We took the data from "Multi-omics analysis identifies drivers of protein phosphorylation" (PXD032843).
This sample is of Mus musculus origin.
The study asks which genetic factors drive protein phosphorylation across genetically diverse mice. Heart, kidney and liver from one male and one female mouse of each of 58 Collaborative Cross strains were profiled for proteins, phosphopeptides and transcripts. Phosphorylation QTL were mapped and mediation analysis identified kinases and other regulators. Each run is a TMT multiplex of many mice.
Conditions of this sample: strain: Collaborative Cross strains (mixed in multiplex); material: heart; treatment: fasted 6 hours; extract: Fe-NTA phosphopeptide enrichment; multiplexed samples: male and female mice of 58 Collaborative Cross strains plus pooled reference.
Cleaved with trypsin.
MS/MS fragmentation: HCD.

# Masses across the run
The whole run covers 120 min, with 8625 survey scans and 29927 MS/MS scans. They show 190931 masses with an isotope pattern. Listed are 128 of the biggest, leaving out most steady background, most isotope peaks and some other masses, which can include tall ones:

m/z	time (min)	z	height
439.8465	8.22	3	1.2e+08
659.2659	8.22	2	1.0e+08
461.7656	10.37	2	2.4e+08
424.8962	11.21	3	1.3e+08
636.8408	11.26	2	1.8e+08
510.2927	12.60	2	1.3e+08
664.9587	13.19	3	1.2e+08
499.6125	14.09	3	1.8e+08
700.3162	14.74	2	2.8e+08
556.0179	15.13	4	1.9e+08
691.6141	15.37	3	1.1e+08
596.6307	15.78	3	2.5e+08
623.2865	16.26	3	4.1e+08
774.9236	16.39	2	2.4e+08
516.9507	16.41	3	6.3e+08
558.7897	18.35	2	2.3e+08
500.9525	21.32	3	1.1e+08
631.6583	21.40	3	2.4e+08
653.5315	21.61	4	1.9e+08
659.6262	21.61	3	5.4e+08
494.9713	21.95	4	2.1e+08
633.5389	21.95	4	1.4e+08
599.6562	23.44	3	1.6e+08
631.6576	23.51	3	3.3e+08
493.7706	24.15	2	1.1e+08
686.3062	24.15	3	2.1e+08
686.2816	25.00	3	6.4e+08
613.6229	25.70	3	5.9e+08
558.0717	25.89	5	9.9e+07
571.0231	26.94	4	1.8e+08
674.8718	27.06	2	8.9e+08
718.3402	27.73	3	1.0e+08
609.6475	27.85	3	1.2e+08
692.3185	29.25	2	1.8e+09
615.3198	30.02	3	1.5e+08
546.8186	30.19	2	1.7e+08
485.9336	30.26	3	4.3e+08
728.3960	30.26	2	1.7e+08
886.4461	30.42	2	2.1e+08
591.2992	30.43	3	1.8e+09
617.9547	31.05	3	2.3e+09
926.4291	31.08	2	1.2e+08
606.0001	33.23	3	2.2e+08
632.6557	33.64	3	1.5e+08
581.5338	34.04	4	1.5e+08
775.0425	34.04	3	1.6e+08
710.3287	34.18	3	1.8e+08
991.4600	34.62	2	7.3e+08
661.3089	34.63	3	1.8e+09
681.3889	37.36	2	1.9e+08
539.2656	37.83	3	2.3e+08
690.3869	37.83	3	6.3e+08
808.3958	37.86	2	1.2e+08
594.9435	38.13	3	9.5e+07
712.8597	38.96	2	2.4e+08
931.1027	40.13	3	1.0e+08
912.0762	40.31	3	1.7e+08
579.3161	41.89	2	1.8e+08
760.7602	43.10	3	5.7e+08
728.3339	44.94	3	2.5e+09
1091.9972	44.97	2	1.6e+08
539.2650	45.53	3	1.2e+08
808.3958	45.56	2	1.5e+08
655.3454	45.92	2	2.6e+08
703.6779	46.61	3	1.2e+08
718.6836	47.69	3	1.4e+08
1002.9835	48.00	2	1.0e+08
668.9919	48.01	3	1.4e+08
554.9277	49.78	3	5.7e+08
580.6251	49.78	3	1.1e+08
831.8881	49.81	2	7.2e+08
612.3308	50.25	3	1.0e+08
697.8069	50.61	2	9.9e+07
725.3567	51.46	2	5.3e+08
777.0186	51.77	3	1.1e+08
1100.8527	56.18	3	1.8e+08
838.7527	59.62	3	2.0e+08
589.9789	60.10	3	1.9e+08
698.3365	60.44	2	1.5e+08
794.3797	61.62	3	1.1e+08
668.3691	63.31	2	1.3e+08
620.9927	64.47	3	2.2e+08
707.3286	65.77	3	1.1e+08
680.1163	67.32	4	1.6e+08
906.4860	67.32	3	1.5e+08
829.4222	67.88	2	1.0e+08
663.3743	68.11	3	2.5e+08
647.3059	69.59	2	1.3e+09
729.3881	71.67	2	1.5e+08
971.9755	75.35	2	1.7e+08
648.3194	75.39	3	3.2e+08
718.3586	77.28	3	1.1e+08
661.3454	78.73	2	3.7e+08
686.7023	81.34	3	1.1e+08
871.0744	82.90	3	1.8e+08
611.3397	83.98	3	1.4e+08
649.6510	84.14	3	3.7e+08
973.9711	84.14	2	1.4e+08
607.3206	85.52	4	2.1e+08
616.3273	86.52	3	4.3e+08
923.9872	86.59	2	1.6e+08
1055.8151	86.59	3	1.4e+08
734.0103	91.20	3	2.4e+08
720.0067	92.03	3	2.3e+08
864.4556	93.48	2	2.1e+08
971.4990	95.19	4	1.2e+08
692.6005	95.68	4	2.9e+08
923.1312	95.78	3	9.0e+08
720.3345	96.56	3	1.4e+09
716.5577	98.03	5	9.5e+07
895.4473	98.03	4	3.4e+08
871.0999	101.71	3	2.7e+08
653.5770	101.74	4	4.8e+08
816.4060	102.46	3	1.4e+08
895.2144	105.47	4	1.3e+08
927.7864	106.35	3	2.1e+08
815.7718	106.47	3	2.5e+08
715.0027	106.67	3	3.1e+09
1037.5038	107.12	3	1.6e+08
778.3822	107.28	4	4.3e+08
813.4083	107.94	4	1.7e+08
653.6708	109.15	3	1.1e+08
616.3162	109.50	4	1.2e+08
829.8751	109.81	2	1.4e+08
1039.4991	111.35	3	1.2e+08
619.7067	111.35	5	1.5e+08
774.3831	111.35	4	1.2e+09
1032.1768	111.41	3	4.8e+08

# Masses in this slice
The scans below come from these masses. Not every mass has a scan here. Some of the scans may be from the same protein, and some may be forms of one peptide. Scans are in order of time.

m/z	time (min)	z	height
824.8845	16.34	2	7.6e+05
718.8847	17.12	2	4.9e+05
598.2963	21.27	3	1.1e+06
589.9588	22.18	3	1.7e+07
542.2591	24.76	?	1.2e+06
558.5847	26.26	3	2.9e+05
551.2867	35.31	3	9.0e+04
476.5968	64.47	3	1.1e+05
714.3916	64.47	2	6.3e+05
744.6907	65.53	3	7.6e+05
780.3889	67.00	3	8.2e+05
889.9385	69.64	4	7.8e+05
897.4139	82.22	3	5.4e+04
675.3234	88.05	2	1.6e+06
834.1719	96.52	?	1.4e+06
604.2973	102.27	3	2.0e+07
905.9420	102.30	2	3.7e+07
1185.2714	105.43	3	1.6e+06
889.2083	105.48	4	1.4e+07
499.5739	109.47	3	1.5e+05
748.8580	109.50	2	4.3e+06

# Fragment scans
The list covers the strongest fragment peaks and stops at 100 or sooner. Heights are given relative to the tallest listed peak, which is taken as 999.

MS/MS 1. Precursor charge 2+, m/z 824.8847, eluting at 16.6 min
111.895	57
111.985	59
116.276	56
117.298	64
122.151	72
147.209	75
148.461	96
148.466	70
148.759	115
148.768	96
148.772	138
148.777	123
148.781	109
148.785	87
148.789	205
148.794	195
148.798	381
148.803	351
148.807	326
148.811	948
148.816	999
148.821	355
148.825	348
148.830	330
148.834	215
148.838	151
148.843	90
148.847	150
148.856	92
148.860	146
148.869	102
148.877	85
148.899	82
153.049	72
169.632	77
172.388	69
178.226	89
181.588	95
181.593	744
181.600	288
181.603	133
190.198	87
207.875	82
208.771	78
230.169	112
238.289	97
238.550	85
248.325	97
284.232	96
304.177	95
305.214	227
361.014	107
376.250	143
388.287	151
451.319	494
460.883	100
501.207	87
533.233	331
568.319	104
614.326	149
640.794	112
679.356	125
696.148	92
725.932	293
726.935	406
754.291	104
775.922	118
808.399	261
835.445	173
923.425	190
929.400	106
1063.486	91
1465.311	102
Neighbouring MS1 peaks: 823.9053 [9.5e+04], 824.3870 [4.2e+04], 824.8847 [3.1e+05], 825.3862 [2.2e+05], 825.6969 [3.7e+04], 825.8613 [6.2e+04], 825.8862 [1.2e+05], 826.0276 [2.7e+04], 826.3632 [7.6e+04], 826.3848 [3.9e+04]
Best match: no peptide assigned

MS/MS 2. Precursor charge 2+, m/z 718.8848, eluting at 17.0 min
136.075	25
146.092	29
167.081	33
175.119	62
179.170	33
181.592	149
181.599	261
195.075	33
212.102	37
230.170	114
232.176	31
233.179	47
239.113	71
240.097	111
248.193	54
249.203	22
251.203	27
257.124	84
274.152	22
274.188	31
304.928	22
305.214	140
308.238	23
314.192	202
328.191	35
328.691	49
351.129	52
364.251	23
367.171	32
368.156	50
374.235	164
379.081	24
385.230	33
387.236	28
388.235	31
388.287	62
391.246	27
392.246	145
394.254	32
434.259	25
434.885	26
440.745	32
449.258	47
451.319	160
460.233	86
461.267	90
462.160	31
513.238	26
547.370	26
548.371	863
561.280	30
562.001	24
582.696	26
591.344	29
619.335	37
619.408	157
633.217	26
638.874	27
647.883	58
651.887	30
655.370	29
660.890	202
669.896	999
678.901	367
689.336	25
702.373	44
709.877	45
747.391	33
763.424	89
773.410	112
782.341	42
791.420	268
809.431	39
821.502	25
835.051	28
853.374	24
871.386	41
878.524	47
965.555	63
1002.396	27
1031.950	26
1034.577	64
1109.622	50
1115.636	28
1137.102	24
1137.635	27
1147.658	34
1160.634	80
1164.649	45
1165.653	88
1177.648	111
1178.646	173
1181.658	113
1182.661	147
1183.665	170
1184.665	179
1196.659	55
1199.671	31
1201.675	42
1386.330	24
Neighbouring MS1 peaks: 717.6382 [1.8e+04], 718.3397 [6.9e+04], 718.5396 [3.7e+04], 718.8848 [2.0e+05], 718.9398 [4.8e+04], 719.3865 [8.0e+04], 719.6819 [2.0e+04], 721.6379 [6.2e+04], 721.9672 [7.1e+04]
Best match: [TMTpro]-S[Phospho]SGTTAPK[TMTpro]
Confidence: 0.85
Runners-up: [TMTpro]-SS[Phospho]GTTAPK[TMTpro] (0.15)
Source protein: NADH dehydrogenase [ubiquinone] flavoprotein 1, mitochondrial (Ndufv1, Q91YT0)
Explained peaks (first sequence):
305.214: whole tag
451.319: y(1)
461.267: b(2)-98
548.371: y(2)
619.335: b(4)-98
619.408: y(3)
669.896: p-98^2
709.877: p-18^2
791.420: b(6)-98
821.502: y(5)
871.386: b(6)-18
878.524: y(6)
965.555: y(7)

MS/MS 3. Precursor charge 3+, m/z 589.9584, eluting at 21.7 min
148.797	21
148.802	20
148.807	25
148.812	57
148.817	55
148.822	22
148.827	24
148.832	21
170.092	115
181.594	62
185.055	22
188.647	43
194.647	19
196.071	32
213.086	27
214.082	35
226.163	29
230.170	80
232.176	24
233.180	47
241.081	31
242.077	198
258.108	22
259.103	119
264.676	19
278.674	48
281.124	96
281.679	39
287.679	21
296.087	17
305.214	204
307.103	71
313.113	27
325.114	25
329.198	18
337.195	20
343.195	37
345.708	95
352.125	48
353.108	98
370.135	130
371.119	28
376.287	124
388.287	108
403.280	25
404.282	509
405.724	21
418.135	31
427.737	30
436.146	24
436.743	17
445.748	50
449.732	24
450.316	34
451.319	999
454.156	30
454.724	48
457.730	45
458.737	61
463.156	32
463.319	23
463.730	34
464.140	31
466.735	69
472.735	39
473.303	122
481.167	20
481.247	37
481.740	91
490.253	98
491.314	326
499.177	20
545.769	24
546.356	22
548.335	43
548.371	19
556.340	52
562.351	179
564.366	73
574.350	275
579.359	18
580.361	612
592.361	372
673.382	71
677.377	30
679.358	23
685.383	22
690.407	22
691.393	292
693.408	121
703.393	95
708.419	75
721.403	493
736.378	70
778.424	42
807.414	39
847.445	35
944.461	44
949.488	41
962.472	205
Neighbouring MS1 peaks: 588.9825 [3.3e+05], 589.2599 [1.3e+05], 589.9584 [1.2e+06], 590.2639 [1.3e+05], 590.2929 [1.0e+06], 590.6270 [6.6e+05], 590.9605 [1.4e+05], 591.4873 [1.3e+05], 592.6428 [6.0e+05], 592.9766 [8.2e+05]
Best match: [TMTpro]-VSTEGS[Phospho]DQEK[TMTpro]
Confidence: 0.99
Source protein: Peptidyl-glycine alpha-amidating monooxygenase (Pam, P97467)
Explained peaks:
226.163: y(1)^2
258.108: internal-QE
281.679: y(2)-18^2
305.214: whole tag
345.708: y(3)-18^2
376.287: a(1)
404.282: b(1)
451.319: y(1)
463.319: a(2)
473.303: b(2)-18
491.314: b(2)
562.351: y(2)-18
564.366: a(3)
574.350: b(3)-18
580.361: y(2)
592.361: b(3)
690.407: y(3)-18
691.393: y(3)-17
693.408: a(4)
703.393: b(4)-18
708.419: y(3)
721.403: b(4)
778.424: b(5)
847.445: b(6)-98
949.488: y(6)-98
962.472: b(7)-98

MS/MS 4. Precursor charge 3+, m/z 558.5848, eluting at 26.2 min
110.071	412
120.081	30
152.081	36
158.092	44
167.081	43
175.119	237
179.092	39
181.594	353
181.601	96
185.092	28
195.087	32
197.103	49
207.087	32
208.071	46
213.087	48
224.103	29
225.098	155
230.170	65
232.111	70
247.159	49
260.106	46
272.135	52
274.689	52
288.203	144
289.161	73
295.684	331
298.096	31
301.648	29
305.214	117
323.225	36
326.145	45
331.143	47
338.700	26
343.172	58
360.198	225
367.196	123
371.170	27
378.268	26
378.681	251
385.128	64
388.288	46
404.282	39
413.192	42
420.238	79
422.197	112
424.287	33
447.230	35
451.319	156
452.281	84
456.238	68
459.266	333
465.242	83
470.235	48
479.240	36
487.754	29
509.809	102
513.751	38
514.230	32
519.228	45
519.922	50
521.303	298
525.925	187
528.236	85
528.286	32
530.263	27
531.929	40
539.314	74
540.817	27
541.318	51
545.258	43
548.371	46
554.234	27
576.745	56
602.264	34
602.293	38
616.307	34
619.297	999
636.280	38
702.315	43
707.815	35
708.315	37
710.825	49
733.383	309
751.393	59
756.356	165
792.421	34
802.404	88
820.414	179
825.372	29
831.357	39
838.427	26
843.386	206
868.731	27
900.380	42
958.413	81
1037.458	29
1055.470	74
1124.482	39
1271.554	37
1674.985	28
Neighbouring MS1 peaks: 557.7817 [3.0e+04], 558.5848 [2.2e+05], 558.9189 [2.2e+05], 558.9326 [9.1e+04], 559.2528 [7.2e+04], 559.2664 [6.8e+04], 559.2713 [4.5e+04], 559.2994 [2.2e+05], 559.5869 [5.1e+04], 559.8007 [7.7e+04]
Best match: [TMTpro]-FS[Phospho]PDSHC[Carbamidomethyl]VANR
Confidence: 0.99
Source protein: Partitioning defective 3 homolog (Pard3, Q99NH2)
Explained peaks:
110.071: Imm-H
120.081: Imm-F
158.092: y(1)-17
175.119: y(1)
185.092: internal-PD-28
197.103: internal-SH-28
207.087: internal-SH-18
213.087: internal-PD
225.098: internal-SH
232.111: internal-C[Carbamidomethyl]V-28
260.106: internal-C[Carbamidomethyl]V
272.135: y(2)-17
289.161: y(2)
298.096: internal-HC[Carbamidomethyl]
305.214: whole tag
331.143: internal-C[Carbamidomethyl]VA
343.172: y(3)-17
360.198: y(3)
378.681: y(6)^2
385.128: internal-SHC[Carbamidomethyl]
413.192: y(7)-18^2
422.197: y(7)^2
424.287: a(1)
452.281: b(1)
459.266: y(4)
479.240: b(6)-98^2
519.228: b(6)-18^2
521.303: b(2)-98
525.925: p-98^3
619.297: y(5)
733.383: b(4)-98
756.356: y(6)
820.414: b(5)-98
825.372: y(7)-18
831.357: b(4)
843.386: y(7)
900.380: b(5)-18
958.413: y(8)
1124.482: y(10)-98

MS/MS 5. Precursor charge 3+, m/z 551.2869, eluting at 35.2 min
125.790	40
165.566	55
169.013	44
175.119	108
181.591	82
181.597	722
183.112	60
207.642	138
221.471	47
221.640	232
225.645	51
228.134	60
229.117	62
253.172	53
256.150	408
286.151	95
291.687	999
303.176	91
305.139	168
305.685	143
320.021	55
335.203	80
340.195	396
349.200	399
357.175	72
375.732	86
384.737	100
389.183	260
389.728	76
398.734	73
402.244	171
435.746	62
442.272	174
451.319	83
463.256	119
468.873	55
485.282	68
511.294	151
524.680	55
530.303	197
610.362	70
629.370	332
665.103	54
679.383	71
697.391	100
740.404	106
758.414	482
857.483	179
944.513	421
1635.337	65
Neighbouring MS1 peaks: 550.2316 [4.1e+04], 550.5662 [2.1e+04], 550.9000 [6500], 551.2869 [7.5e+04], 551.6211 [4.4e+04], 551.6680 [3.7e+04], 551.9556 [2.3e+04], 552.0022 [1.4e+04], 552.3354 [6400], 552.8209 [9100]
Best match: [TMTpro]-HS[Phospho]VSVEVQVQR
Confidence: 0.99
Source protein: Partitioning defective 3 homolog (Pard3, Q99NH2)
Explained peaks:
175.119: y(1)
221.640: b(1)^2
228.134: internal-VQ
229.117: internal-VE
256.150: b(2)-98^2
286.151: y(2)-17
303.176: y(2)
305.139: b(2)^2
305.685: b(3)-98^2
349.200: b(4)-98^2
357.175: internal-EVQ
389.183: b(4)-18^2
398.734: b(5)-98^2
402.244: y(3)
442.272: b(1)
463.256: b(6)-98^2
511.294: b(2)-98
530.303: y(4)
610.362: b(3)-98
629.370: y(5)
697.391: b(4)-98
740.404: y(6)-18
758.414: y(6)
857.483: y(7)
944.513: y(8)

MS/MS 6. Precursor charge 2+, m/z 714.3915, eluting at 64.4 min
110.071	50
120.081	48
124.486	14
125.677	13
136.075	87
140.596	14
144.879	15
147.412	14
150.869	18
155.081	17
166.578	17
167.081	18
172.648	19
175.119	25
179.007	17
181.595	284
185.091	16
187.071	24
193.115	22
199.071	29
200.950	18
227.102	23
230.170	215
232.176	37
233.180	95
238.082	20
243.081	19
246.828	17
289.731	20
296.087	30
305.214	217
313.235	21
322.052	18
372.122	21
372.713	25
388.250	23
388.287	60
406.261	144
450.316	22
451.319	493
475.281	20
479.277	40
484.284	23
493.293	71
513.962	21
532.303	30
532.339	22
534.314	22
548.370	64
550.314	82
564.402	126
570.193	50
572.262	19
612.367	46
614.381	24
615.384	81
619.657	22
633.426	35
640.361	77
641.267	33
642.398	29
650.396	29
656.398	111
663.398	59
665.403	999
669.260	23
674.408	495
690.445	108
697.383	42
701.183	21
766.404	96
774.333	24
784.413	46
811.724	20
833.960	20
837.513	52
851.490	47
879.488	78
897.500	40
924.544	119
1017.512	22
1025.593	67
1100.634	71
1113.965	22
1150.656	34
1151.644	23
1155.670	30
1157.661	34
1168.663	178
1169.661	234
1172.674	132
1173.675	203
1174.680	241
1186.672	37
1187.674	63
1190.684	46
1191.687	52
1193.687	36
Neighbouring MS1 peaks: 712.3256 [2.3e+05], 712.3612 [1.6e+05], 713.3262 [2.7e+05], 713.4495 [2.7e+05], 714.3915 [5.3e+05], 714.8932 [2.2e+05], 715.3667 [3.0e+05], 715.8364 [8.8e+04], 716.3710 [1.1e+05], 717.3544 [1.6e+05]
Best match: [TMTpro]-TSFGS[Phospho]LK[TMTpro]
Confidence: 0.90
Source protein: NADH dehydrogenase [ubiquinone] flavoprotein 1, mitochondrial (Ndufv1, Q91YT0)
Explained peaks:
120.081: Imm-F
305.214: whole tag
406.261: b(1)
451.319: y(1)
475.281: b(2)-18
493.293: b(2)
564.402: y(2)
612.367: a(3)
633.426: y(3)-98
640.361: b(3)
665.403: p-98^2
690.445: y(4)-98
697.383: b(4)
766.404: b(5)-98
837.513: y(5)-98
879.488: b(6)-98
924.544: y(6)-98

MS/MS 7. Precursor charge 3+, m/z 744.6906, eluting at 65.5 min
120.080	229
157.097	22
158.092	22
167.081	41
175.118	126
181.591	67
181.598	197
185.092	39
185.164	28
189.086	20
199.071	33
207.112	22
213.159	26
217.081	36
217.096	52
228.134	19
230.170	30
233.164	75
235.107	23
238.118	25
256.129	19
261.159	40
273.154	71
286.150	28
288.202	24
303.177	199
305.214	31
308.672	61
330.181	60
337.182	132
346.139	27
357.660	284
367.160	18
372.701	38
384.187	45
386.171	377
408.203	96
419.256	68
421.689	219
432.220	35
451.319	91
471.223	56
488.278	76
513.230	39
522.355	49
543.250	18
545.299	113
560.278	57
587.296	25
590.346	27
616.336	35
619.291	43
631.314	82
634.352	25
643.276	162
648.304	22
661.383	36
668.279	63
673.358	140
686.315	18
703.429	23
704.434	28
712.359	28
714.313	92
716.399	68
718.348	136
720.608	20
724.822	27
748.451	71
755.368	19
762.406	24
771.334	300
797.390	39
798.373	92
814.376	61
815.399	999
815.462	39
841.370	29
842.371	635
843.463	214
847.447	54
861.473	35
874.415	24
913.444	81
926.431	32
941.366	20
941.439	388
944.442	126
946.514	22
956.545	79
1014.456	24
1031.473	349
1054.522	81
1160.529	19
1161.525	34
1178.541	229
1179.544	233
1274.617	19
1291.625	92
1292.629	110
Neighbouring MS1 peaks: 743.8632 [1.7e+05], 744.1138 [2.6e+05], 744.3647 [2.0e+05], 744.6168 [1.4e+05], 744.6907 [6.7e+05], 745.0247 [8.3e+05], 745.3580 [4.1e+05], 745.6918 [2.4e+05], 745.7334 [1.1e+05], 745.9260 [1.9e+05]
Best match: [TMTpro]-NS[Phospho]GAGAVLFSEPSAQEQR
Confidence: 0.99
Source protein: NHS-like protein 1 (Nhsl1, Q8CAF4)
Explained peaks:
120.080: Imm-F
157.097: internal-PS-28
158.092: y(1)-17
167.081: internal-PS-18
175.118: y(1)
185.092: internal-PS
185.164: internal-VL-28
189.086: internal-SE-28
199.071: internal-SE-18
207.112: internal-FS-28
213.159: internal-VL
217.081: internal-SE
217.096: internal-FS-18
228.134: internal-GAV
233.164: internal-LF-28
235.107: internal-FS
238.118: internal-PSA-18
256.129: internal-PSA
261.159: internal-LF
286.150: y(2)-17
303.177: y(2)
305.214: whole tag
384.187: internal-PSAQ
408.203: y(7)^2
419.256: b(1)
432.220: y(3)
488.278: b(2)-98
513.230: internal-PSAQE
543.250: y(4)-17
545.299: b(3)-98
560.278: y(4)
616.336: b(4)-98
631.314: y(5)
643.276: b(3)
673.358: b(5)-98
686.315: a(4)
714.313: b(4)
718.348: y(6)
771.334: b(5)
797.390: y(7)-18
798.373: y(7)-17
814.376: a(6)
815.399: y(7)
842.371: b(6)
843.463: b(7)-98
913.444: a(7)
926.431: y(8)-18
941.439: b(7)
944.442: y(8)
956.545: b(8)-98
1014.456: y(9)-17
1031.473: y(9)
1054.522: b(8)
1160.529: y(10)-18
1161.525: y(10)-17
1178.541: y(10)
1179.544: y(10) 13C
1291.625: y(11)
1292.629: y(11) 13C

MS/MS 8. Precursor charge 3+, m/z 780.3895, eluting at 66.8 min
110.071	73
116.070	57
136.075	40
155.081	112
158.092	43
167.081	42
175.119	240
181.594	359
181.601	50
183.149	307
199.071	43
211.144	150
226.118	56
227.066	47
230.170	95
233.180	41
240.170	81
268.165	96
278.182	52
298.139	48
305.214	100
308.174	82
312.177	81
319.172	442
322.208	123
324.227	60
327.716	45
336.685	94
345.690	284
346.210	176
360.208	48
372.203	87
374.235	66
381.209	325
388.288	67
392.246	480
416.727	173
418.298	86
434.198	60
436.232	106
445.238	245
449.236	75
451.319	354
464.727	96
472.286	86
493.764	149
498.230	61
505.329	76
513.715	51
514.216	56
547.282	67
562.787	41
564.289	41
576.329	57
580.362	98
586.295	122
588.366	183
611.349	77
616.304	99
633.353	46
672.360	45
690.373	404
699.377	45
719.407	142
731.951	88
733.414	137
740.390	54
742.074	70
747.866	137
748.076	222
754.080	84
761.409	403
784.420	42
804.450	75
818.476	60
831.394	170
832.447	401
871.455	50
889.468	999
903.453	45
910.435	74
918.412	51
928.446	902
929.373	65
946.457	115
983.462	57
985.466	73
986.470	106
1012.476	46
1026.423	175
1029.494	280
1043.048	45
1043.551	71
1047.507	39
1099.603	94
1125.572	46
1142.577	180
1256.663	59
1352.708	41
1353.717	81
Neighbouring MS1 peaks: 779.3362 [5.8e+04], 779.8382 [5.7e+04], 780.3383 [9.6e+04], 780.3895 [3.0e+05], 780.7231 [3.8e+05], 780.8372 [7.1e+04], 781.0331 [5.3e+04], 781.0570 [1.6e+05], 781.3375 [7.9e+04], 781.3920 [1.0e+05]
Best match: [TMTpro]-SPSGGAAGPLLTPSQS[Phospho]LDGSR
Confidence: 0.95
Source protein: BTB/POZ domain-containing protein KCTD12 (Kctd12, Q6WVG3)
Explained peaks:
155.081: internal-GP
158.092: y(1)-17
175.119: y(1)
183.149: internal-PL-28
211.144: internal-PL
226.118: internal-AGP
268.165: internal-GPL
305.214: whole tag
319.172: y(3)
324.227: internal-PLL
392.246: b(1)
434.198: y(4)
464.727: y(9)-98^2
513.715: y(9)^2
514.216: y(9)^2 13C
547.282: y(5)
576.329: b(3)
616.304: y(6)-98
633.353: b(4)
672.360: b(5)-18
690.373: b(5)
733.414: a(6)
761.409: b(6)
804.450: a(7)
831.394: y(8)-98
832.447: b(7)
871.455: b(8)-18
889.468: b(8)
928.446: y(9)-98
929.373: y(8)
1026.423: y(9)
1029.494: y(10)-98
1099.603: b(10)
1142.577: y(11)-98
1352.708: y(13)-98

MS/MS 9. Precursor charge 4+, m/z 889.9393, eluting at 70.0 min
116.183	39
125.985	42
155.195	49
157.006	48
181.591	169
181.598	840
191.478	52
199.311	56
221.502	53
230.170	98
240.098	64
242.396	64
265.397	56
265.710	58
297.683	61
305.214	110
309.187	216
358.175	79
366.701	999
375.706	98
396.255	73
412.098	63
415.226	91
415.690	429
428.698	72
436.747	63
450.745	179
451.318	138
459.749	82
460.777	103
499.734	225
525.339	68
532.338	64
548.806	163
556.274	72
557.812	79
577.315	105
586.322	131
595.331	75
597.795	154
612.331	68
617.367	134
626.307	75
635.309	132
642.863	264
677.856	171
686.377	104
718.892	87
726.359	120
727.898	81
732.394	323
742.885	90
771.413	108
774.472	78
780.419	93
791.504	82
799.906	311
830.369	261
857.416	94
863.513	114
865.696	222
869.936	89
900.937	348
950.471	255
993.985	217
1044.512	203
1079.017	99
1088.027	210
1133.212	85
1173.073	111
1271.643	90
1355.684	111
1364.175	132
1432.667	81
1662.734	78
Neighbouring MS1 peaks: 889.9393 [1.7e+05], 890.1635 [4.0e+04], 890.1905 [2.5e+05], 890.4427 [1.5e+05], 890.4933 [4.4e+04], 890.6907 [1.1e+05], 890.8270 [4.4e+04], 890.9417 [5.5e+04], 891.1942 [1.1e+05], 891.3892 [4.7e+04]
Best match: [TMTpro]-RSS[Phospho]DPALTGLSTSVSDNNFSSEEPSRK[TMTpro]
Confidence: 0.50
Runners-up: [TMTpro]-RS[Phospho]SDPALTGLSTSVSDNNFSSEEPSRK[TMTpro] (0.50)
Source protein: Partitioning defective 3 homolog (Pard3, Q99NH2)
Explained peaks (first sequence):
305.214: whole tag
309.187: b(3)-98^2
358.175: b(3)^2
366.701: b(4)-98^2
396.255: y(4)^2
415.226: b(5)-98^2
415.690: b(4)^2
450.745: b(6)-98^2
451.318: y(1)
460.777: y(5)^2
499.734: b(6)^2
556.274: b(7)^2
557.812: b(8)-98^2
586.322: b(9)-98^2
597.795: b(8)-18^2
612.331: y(8)^2
617.367: b(3)-98
626.307: b(9)-18^2
635.309: b(9)^2
642.863: b(10)-98^2
686.377: b(11)-98^2
726.359: b(11)-18^2
732.394: b(4)-98
742.885: y(10)^2
774.472: y(4)-17
780.419: b(13)-98^2
791.504: y(4)
799.906: y(11)^2
830.369: b(4)
857.416: y(12)^2
869.936: b(14)-18^2
900.937: y(13)^2
950.471: y(14)^2
993.985: y(15)^2
1044.512: y(16)^2
1079.017: y(17)-18^2
1088.027: y(17)^2
1173.073: y(19)^2
1271.643: y(21)-17^2
1355.684: y(23)-17^2
1364.175: y(23)^2

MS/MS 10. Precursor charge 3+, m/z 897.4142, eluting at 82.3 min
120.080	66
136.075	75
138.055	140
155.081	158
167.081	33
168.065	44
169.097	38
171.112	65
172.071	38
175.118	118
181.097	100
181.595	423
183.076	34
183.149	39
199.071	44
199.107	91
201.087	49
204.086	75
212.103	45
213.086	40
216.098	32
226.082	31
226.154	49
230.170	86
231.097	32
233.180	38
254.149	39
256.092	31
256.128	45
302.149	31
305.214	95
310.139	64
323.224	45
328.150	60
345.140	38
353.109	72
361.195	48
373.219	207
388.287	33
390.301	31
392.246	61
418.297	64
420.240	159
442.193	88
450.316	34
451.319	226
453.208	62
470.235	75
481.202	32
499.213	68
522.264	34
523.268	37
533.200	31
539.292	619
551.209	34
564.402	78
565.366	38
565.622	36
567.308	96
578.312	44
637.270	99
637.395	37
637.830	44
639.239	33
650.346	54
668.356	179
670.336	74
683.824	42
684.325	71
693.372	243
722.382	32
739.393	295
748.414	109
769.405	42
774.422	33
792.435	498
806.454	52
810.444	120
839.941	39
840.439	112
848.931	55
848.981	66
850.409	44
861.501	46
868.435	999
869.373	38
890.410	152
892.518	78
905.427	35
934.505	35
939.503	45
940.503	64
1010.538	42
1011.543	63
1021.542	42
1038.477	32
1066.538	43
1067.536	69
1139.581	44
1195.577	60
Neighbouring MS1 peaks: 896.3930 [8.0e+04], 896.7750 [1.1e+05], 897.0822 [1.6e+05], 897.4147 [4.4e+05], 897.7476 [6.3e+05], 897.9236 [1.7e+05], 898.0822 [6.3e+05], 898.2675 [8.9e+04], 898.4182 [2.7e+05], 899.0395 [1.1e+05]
Best match: [TMTpro]-DFTAEPTENGSEAFPGVPS[Phospho]PTR
Confidence: 0.99
Source protein: NHS-like protein 1 (Nhsl1, Q8CAF4)
Explained peaks:
120.080: Imm-F
155.081: internal-PG
171.112: internal-PT-28
172.071: internal-NG
175.118: y(1)
181.097: internal-PT-18
183.076: internal-AE-18
199.107: internal-PT
201.087: internal-AE
213.086: internal-TE-18
231.097: internal-TE
254.149: internal-PGV
302.149: internal-FPG
305.214: whole tag
310.139: internal-EPT-18
328.150: internal-EPT
345.140: internal-TEN
373.219: y(3)
392.246: a(1)
420.240: b(1)
442.193: internal-PTEN
499.213: internal-PTENG
539.292: y(5)-98
567.308: b(2)
637.270: y(5)
650.346: b(3)-18
668.356: b(3)
739.393: b(4)
792.435: y(8)-98
840.439: a(5)
868.435: b(5)
890.410: y(8)
939.503: y(9)-98
1010.538: y(10)-98
1066.538: b(7)
1139.581: y(11)-98
1195.577: b(8)

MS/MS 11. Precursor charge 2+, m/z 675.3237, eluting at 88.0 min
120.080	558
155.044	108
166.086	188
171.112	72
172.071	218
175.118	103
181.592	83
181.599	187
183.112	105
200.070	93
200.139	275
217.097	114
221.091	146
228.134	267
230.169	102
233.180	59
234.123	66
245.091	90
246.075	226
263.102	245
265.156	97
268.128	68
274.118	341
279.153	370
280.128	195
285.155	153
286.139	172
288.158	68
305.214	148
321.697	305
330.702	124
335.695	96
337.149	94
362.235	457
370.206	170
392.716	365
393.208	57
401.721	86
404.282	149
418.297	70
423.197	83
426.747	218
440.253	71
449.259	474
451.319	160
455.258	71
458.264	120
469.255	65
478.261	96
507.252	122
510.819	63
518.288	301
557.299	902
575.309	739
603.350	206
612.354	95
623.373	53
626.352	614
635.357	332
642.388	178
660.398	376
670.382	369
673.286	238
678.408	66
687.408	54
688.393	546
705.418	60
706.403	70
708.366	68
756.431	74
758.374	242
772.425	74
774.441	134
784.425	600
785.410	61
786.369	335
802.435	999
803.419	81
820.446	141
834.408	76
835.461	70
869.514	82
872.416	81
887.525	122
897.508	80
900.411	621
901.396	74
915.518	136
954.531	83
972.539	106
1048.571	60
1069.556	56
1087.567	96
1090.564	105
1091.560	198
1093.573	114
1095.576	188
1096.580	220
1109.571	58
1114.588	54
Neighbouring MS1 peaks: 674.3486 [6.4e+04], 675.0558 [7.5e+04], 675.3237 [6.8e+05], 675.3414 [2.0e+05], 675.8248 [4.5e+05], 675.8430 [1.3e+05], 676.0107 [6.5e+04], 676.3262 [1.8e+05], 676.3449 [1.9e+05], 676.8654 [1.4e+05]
Best match: [TMTpro]-GSS[Phospho]GLNLGNF
Confidence: 0.90
Runners-up: [TMTpro]-GS[Phospho]SGLNLGNF (0.10)
Source protein: Peptidyl-glycine alpha-amidating monooxygenase (Pam, P97467)
Explained peaks (first sequence):
120.080: Imm-F
166.086: y(1)
263.102: y(2)-17
280.128: y(2)
285.155: internal-GLN
305.214: whole tag
337.149: y(3)
362.235: b(1)
518.288: b(3)-98
575.309: b(4)-98
673.286: b(4)
688.393: b(5)-98
758.374: a(5)
786.369: b(5)
802.435: b(6)-98
872.416: a(6)
900.411: b(6)
915.518: b(7)-98
972.539: b(8)-98

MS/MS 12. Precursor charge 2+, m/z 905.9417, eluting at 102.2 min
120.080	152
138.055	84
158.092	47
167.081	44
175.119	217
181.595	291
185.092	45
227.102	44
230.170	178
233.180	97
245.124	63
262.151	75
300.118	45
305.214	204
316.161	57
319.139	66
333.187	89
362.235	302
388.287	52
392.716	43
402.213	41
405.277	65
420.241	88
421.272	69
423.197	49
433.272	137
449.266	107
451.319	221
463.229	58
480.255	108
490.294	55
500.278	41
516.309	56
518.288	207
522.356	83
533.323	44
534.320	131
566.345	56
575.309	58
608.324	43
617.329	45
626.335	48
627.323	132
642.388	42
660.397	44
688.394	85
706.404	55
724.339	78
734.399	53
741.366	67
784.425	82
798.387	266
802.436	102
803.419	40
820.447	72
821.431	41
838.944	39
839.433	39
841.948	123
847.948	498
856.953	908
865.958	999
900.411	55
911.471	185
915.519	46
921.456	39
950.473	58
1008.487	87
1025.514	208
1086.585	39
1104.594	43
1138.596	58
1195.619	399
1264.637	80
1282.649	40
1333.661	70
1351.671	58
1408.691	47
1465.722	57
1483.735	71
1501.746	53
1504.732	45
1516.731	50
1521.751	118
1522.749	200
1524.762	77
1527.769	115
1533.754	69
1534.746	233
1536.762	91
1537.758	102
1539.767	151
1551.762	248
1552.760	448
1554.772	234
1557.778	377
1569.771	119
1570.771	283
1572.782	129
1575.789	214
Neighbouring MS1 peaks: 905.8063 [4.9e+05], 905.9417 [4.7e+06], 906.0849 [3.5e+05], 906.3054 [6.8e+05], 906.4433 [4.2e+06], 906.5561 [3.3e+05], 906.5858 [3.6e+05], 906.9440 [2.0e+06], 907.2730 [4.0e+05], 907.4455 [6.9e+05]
Against scan 11, this peptide measures about 461.24 Da heavier. Shared peaks include scan 11's b(1) and b(6). Moved by the same mass: that scan's y(1) to 627.323 (y(5) here), y(2) to 741.366 (y(6) here), y(3) to 798.387 (y(7) here).
Best match: [TMTpro]-GSS[Phospho]GLNLGNFFASR
Confidence: 0.98
Source protein: Peptidyl-glycine alpha-amidating monooxygenase (Pam, P97467)
Explained peaks:
120.080: Imm-F
158.092: y(1)-17
175.119: y(1)
245.124: y(2)-17
262.151: y(2)
305.214: whole tag
316.161: y(3)-17
319.139: internal-GNF
333.187: y(3)
362.235: b(1)
421.272: a(2)
449.266: b(2)
463.229: y(4)-17
480.255: y(4)
518.288: b(3)-98
575.309: b(4)-98
627.323: y(5)
688.394: b(5)-98
724.339: y(6)-17
741.366: y(6)
798.387: y(7)
802.436: b(6)-98
856.953: p-98^2
900.411: b(6)
911.471: y(8)
915.519: b(7)-98
1008.487: y(9)-17
1025.514: y(9)
1086.585: b(9)-98
1138.596: y(10)
1195.619: y(11)
1264.637: y(12)-98
1351.671: y(13)-98

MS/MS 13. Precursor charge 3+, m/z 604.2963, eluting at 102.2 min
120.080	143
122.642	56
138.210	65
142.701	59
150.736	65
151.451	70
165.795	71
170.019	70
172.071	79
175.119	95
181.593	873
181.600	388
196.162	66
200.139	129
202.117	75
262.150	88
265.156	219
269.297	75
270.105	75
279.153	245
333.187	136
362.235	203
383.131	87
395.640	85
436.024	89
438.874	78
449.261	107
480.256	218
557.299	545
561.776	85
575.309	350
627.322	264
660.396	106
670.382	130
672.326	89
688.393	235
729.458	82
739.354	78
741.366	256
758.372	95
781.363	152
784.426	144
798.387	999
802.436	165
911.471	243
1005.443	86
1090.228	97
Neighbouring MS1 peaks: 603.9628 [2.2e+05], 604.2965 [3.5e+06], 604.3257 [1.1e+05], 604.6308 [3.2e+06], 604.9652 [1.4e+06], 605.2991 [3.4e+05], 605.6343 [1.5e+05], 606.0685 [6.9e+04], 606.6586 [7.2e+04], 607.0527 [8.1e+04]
Same neutral mass as scan 12, at another charge and at about the same time. The peaks in common include scan 12's y(1), y(2), y(3), y(4), y(5), y(6), y(7) and y(8).
Best match: [TMTpro]-GSS[Phospho]GLNLGNFFASR
Confidence: 0.95
Runners-up: [TMTpro]-GS[Phospho]SGLNLGNFFASR (0.05)
Source protein: Peptidyl-glycine alpha-amidating monooxygenase (Pam, P97467)
Explained peaks (first sequence):
120.080: Imm-F
172.071: internal-GN
175.119: y(1)
262.150: y(2)
333.187: y(3)
362.235: b(1)
480.256: y(4)
575.309: b(4)-98
627.322: y(5)
688.393: b(5)-98
741.366: y(6)
781.363: y(7)-17
798.387: y(7)
802.436: b(6)-98
911.471: y(8)

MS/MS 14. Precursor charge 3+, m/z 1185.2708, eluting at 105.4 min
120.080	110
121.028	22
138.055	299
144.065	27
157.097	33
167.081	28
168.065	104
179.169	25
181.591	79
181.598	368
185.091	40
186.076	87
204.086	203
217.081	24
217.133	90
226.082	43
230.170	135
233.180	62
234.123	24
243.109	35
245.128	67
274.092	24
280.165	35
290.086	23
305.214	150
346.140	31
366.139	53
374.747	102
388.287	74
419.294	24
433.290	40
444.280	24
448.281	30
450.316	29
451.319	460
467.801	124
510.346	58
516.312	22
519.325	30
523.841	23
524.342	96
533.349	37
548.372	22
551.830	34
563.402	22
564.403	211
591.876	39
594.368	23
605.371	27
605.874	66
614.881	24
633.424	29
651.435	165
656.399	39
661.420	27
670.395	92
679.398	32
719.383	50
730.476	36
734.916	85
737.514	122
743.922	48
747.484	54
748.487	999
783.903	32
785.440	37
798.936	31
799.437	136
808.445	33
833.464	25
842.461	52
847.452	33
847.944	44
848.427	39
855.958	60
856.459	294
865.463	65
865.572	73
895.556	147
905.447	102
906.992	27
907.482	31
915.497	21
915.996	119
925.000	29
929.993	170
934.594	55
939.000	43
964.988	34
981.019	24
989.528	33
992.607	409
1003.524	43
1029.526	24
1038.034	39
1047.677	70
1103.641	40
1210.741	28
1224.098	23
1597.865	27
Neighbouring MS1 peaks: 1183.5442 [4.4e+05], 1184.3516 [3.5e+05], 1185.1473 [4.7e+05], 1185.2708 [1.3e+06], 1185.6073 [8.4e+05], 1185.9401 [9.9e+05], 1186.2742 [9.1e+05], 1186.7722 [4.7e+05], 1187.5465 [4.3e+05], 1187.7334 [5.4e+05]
Best match: [TMTpro]-K[TMTpro]QS[Phospho]LYEEENFFSENQPFPSLK[TMTpro]
Confidence: 0.99
Source protein: Glycerophosphocholine phosphodiesterase GPCPD1 (Gpcpd1, Q8C0L9)
Explained peaks:
120.080: Imm-F
157.097: internal-PS-28
167.081: internal-PS-18
185.091: internal-PS
217.081: internal-SE
217.133: internal-PF-28
243.109: internal-NQ
245.128: internal-PF
305.214: whole tag
374.747: y(4)^2
433.290: b(2)^2
448.281: y(5)^2
451.319: y(1)
467.801: b(3)-98^2
524.342: b(4)-98^2
551.830: y(7)-18^2
564.403: y(2)
605.874: b(5)-98^2
633.424: y(3)-18
651.435: y(3)
670.395: b(6)-98^2
719.383: b(6)^2
730.476: y(4)-18
734.916: b(7)-98^2
737.514: b(1)
748.487: y(4)
783.903: b(7)^2
799.437: y(11)^2
848.427: b(8)^2
856.459: b(9)-98^2
865.572: b(2)
895.556: y(5)
905.447: b(9)^2
929.993: y(13)^2
934.594: b(3)-98
992.607: y(6)
1003.524: b(11)-98^2
1047.677: b(4)-98
1103.641: y(7)-17
1210.741: b(5)-98

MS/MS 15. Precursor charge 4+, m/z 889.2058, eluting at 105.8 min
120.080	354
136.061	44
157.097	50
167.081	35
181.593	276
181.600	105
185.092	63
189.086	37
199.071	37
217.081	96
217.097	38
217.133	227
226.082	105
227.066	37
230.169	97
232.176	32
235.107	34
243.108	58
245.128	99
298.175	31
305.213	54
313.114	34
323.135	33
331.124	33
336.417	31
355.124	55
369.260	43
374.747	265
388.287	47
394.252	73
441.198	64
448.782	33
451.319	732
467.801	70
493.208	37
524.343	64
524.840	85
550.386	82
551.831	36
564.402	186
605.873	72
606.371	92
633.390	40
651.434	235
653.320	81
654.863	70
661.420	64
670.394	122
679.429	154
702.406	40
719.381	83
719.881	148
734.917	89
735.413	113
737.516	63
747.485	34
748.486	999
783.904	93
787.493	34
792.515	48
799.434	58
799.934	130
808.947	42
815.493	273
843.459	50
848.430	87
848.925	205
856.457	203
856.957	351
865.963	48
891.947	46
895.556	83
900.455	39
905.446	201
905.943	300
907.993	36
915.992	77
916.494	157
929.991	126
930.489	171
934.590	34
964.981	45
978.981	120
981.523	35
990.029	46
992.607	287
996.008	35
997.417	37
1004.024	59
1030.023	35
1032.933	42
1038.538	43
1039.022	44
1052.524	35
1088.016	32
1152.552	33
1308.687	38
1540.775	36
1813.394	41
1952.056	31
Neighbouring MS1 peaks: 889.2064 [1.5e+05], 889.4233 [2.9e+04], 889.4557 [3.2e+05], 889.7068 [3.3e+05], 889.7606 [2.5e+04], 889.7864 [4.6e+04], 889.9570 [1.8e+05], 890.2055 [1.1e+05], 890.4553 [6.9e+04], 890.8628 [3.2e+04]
Same neutral mass as scan 14, at another charge and at about the same time. Shared peaks include that scan's y(2), y(3), y(4), y(4)^2, y(5), y(6), y(11)^2 and y(13)^2.
Best match: [TMTpro]-K[TMTpro]QS[Phospho]LYEEENFFSENQPFPSLK[TMTpro]
Confidence: 0.99
Source protein: Glycerophosphocholine phosphodiesterase GPCPD1 (Gpcpd1, Q8C0L9)
Explained peaks:
120.080: Imm-F
157.097: internal-PS-28
167.081: internal-PS-18
185.092: internal-PS
189.086: internal-SE-28
199.071: internal-SE-18
217.081: internal-SE
217.097: internal-FS-18
217.133: internal-PF-28
235.107: internal-FS
243.108: internal-NQ
245.128: internal-PF
298.175: internal-PSL
305.213: whole tag
313.114: internal-SEN-18
331.124: internal-SEN
369.260: b(1)^2
374.747: y(4)^2
451.319: y(1)
467.801: b(3)-98^2
524.343: b(4)-98^2
551.831: y(7)-18^2
564.402: y(2)
605.873: b(5)-98^2
606.371: b(5)-98^2 13C
651.434: y(3)
654.863: b(5)^2
670.394: b(6)-98^2
719.381: b(6)^2
734.917: b(7)-98^2
735.413: b(7)-98^2 13C
737.516: b(1)
748.486: y(4)
783.904: b(7)^2
799.434: y(11)^2
848.430: b(8)^2
856.457: b(9)-98^2
856.957: b(9)-98^2 13C
895.556: y(5)
905.446: b(9)^2
905.943: b(9)^2 13C
929.991: y(13)^2
930.489: y(13)^2 13C
934.590: b(3)-98
978.981: b(10)^2
992.607: y(6)
1052.524: b(11)^2

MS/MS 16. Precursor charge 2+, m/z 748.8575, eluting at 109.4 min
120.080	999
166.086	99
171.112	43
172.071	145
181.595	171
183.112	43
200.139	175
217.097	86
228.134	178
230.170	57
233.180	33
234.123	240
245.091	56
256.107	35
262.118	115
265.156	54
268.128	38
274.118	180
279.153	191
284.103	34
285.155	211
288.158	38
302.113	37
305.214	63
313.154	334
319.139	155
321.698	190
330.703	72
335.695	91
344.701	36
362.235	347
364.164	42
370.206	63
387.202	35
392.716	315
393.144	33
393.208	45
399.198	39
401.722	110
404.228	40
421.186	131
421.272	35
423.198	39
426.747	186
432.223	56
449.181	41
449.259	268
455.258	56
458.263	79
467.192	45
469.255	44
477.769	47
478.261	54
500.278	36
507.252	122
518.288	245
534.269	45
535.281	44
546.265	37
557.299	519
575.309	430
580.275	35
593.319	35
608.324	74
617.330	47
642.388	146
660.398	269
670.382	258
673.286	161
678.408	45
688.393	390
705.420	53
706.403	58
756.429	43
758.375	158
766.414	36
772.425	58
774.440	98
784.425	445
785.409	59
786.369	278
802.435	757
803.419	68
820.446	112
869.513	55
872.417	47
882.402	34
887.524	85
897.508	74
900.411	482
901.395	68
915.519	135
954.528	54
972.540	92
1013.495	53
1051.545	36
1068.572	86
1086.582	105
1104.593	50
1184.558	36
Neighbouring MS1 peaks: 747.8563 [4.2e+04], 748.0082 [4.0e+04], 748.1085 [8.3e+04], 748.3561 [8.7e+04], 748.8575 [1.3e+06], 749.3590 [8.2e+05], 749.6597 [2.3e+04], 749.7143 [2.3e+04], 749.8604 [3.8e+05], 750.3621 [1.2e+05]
Compared with scan 11, the neutral mass is about 147.07 Da heavier. The peaks in common include that scan's b(1), b(4), b(5), b(6) and y(1).
Best match: [TMTpro]-GSS[Phospho]GLNLGNFF
Confidence: 0.95
Source protein: Peptidyl-glycine alpha-amidating monooxygenase (Pam, P97467)
Explained peaks:
120.080: Imm-F
166.086: y(1)
171.112: internal-GL
172.071: internal-GN
200.139: internal-LN-28
228.134: internal-LN
234.123: internal-NF-28
262.118: internal-NF
285.155: internal-GLN
305.214: whole tag
313.154: y(2)
319.139: internal-GNF
362.235: b(1)
399.198: internal-NLGN
421.272: a(2)
432.223: internal-LGNF
467.192: y(4)-17
518.288: b(3)-98
575.309: b(4)-98
580.275: y(5)-17
673.286: b(4)
688.393: b(5)-98
758.375: a(5)
786.369: b(5)
802.435: b(6)-98
872.417: a(6)
882.402: b(6)-18
900.411: b(6)
915.519: b(7)-98
972.540: b(8)-98
1013.495: b(7)
1086.582: b(9)-98
1184.558: b(9)

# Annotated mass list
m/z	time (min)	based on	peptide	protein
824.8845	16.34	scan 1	no label	-
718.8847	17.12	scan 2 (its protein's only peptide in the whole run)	[TMTpro]-S[Phospho]SGTTAPK[TMTpro] (site uncertain)	Ndufv1 (rests on one peptide)
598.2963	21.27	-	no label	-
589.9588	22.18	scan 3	[TMTpro]-VSTEGS[Phospho]DQEK[TMTpro]	Pam
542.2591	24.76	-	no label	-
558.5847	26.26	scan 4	[TMTpro]-FS[Phospho]PDSHC[Carbamidomethyl]VANR	Pard3
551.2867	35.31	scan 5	[TMTpro]-HS[Phospho]VSVEVQVQR	Pard3
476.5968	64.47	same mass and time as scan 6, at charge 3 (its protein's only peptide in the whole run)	[TMTpro]-TSFGS[Phospho]LK[TMTpro]	Ndufv1 (rests on one peptide)
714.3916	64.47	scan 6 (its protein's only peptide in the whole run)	[TMTpro]-TSFGS[Phospho]LK[TMTpro]	Ndufv1 (rests on one peptide)
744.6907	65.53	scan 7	[TMTpro]-NS[Phospho]GAGAVLFSEPSAQEQR	Nhsl1
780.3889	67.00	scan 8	[TMTpro]-SPSGGAAGPLLTPSQS[Phospho]LDGSR	Kctd12
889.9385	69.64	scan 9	[TMTpro]-RSS[Phospho]DPALTGLSTSVSDNNFSSEEPSRK[TMTpro] (site uncertain)	Pard3
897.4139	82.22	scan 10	[TMTpro]-DFTAEPTENGSEAFPGVPS[Phospho]PTR	Nhsl1
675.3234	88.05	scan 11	[TMTpro]-GSS[Phospho]GLNLGNF (site uncertain)	Pam
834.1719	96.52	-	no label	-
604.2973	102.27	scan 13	[TMTpro]-GSS[Phospho]GLNLGNFFASR (site uncertain)	Pam
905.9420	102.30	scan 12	[TMTpro]-GSS[Phospho]GLNLGNFFASR	Pam
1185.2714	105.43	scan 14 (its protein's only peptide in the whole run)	[TMTpro]-K[TMTpro]QS[Phospho]LYEEENFFSENQPFPSLK[TMTpro]	Gpcpd1 (rests on one peptide)
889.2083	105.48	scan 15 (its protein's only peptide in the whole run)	[TMTpro]-K[TMTpro]QS[Phospho]LYEEENFFSENQPFPSLK[TMTpro]	Gpcpd1 (rests on one peptide)
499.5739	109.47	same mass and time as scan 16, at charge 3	[TMTpro]-GSS[Phospho]GLNLGNFF	Pam
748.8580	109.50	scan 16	[TMTpro]-GSS[Phospho]GLNLGNFF	Pam

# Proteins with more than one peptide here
- Scans 2 and 6: 2 peptides of NADH dehydrogenase [ubiquinone] flavoprotein 1, mitochondrial (Ndufv1, Q91YT0). These scans cover residues 21-28 and 30-36 of its 464 residues.
- Scans 3, 11, 12, 13 and 16: 4 peptides of Peptidyl-glycine alpha-amidating monooxygenase (Pam, P97467). These scans cover residues 923-936 and 947-956 of its 979 residues.
- Scans 4, 5 and 9: 3 peptides of Partitioning defective 3 homolog (Pard3, Q99NH2). These scans cover residues 142-168, 382-392 and 1189-1199 of its 1333 residues.
- Scans 7 and 10: 2 peptides of NHS-like protein 1 (Nhsl1, Q8CAF4). These scans cover residues 1078-1095 and 1200-1221 of its 1587 residues.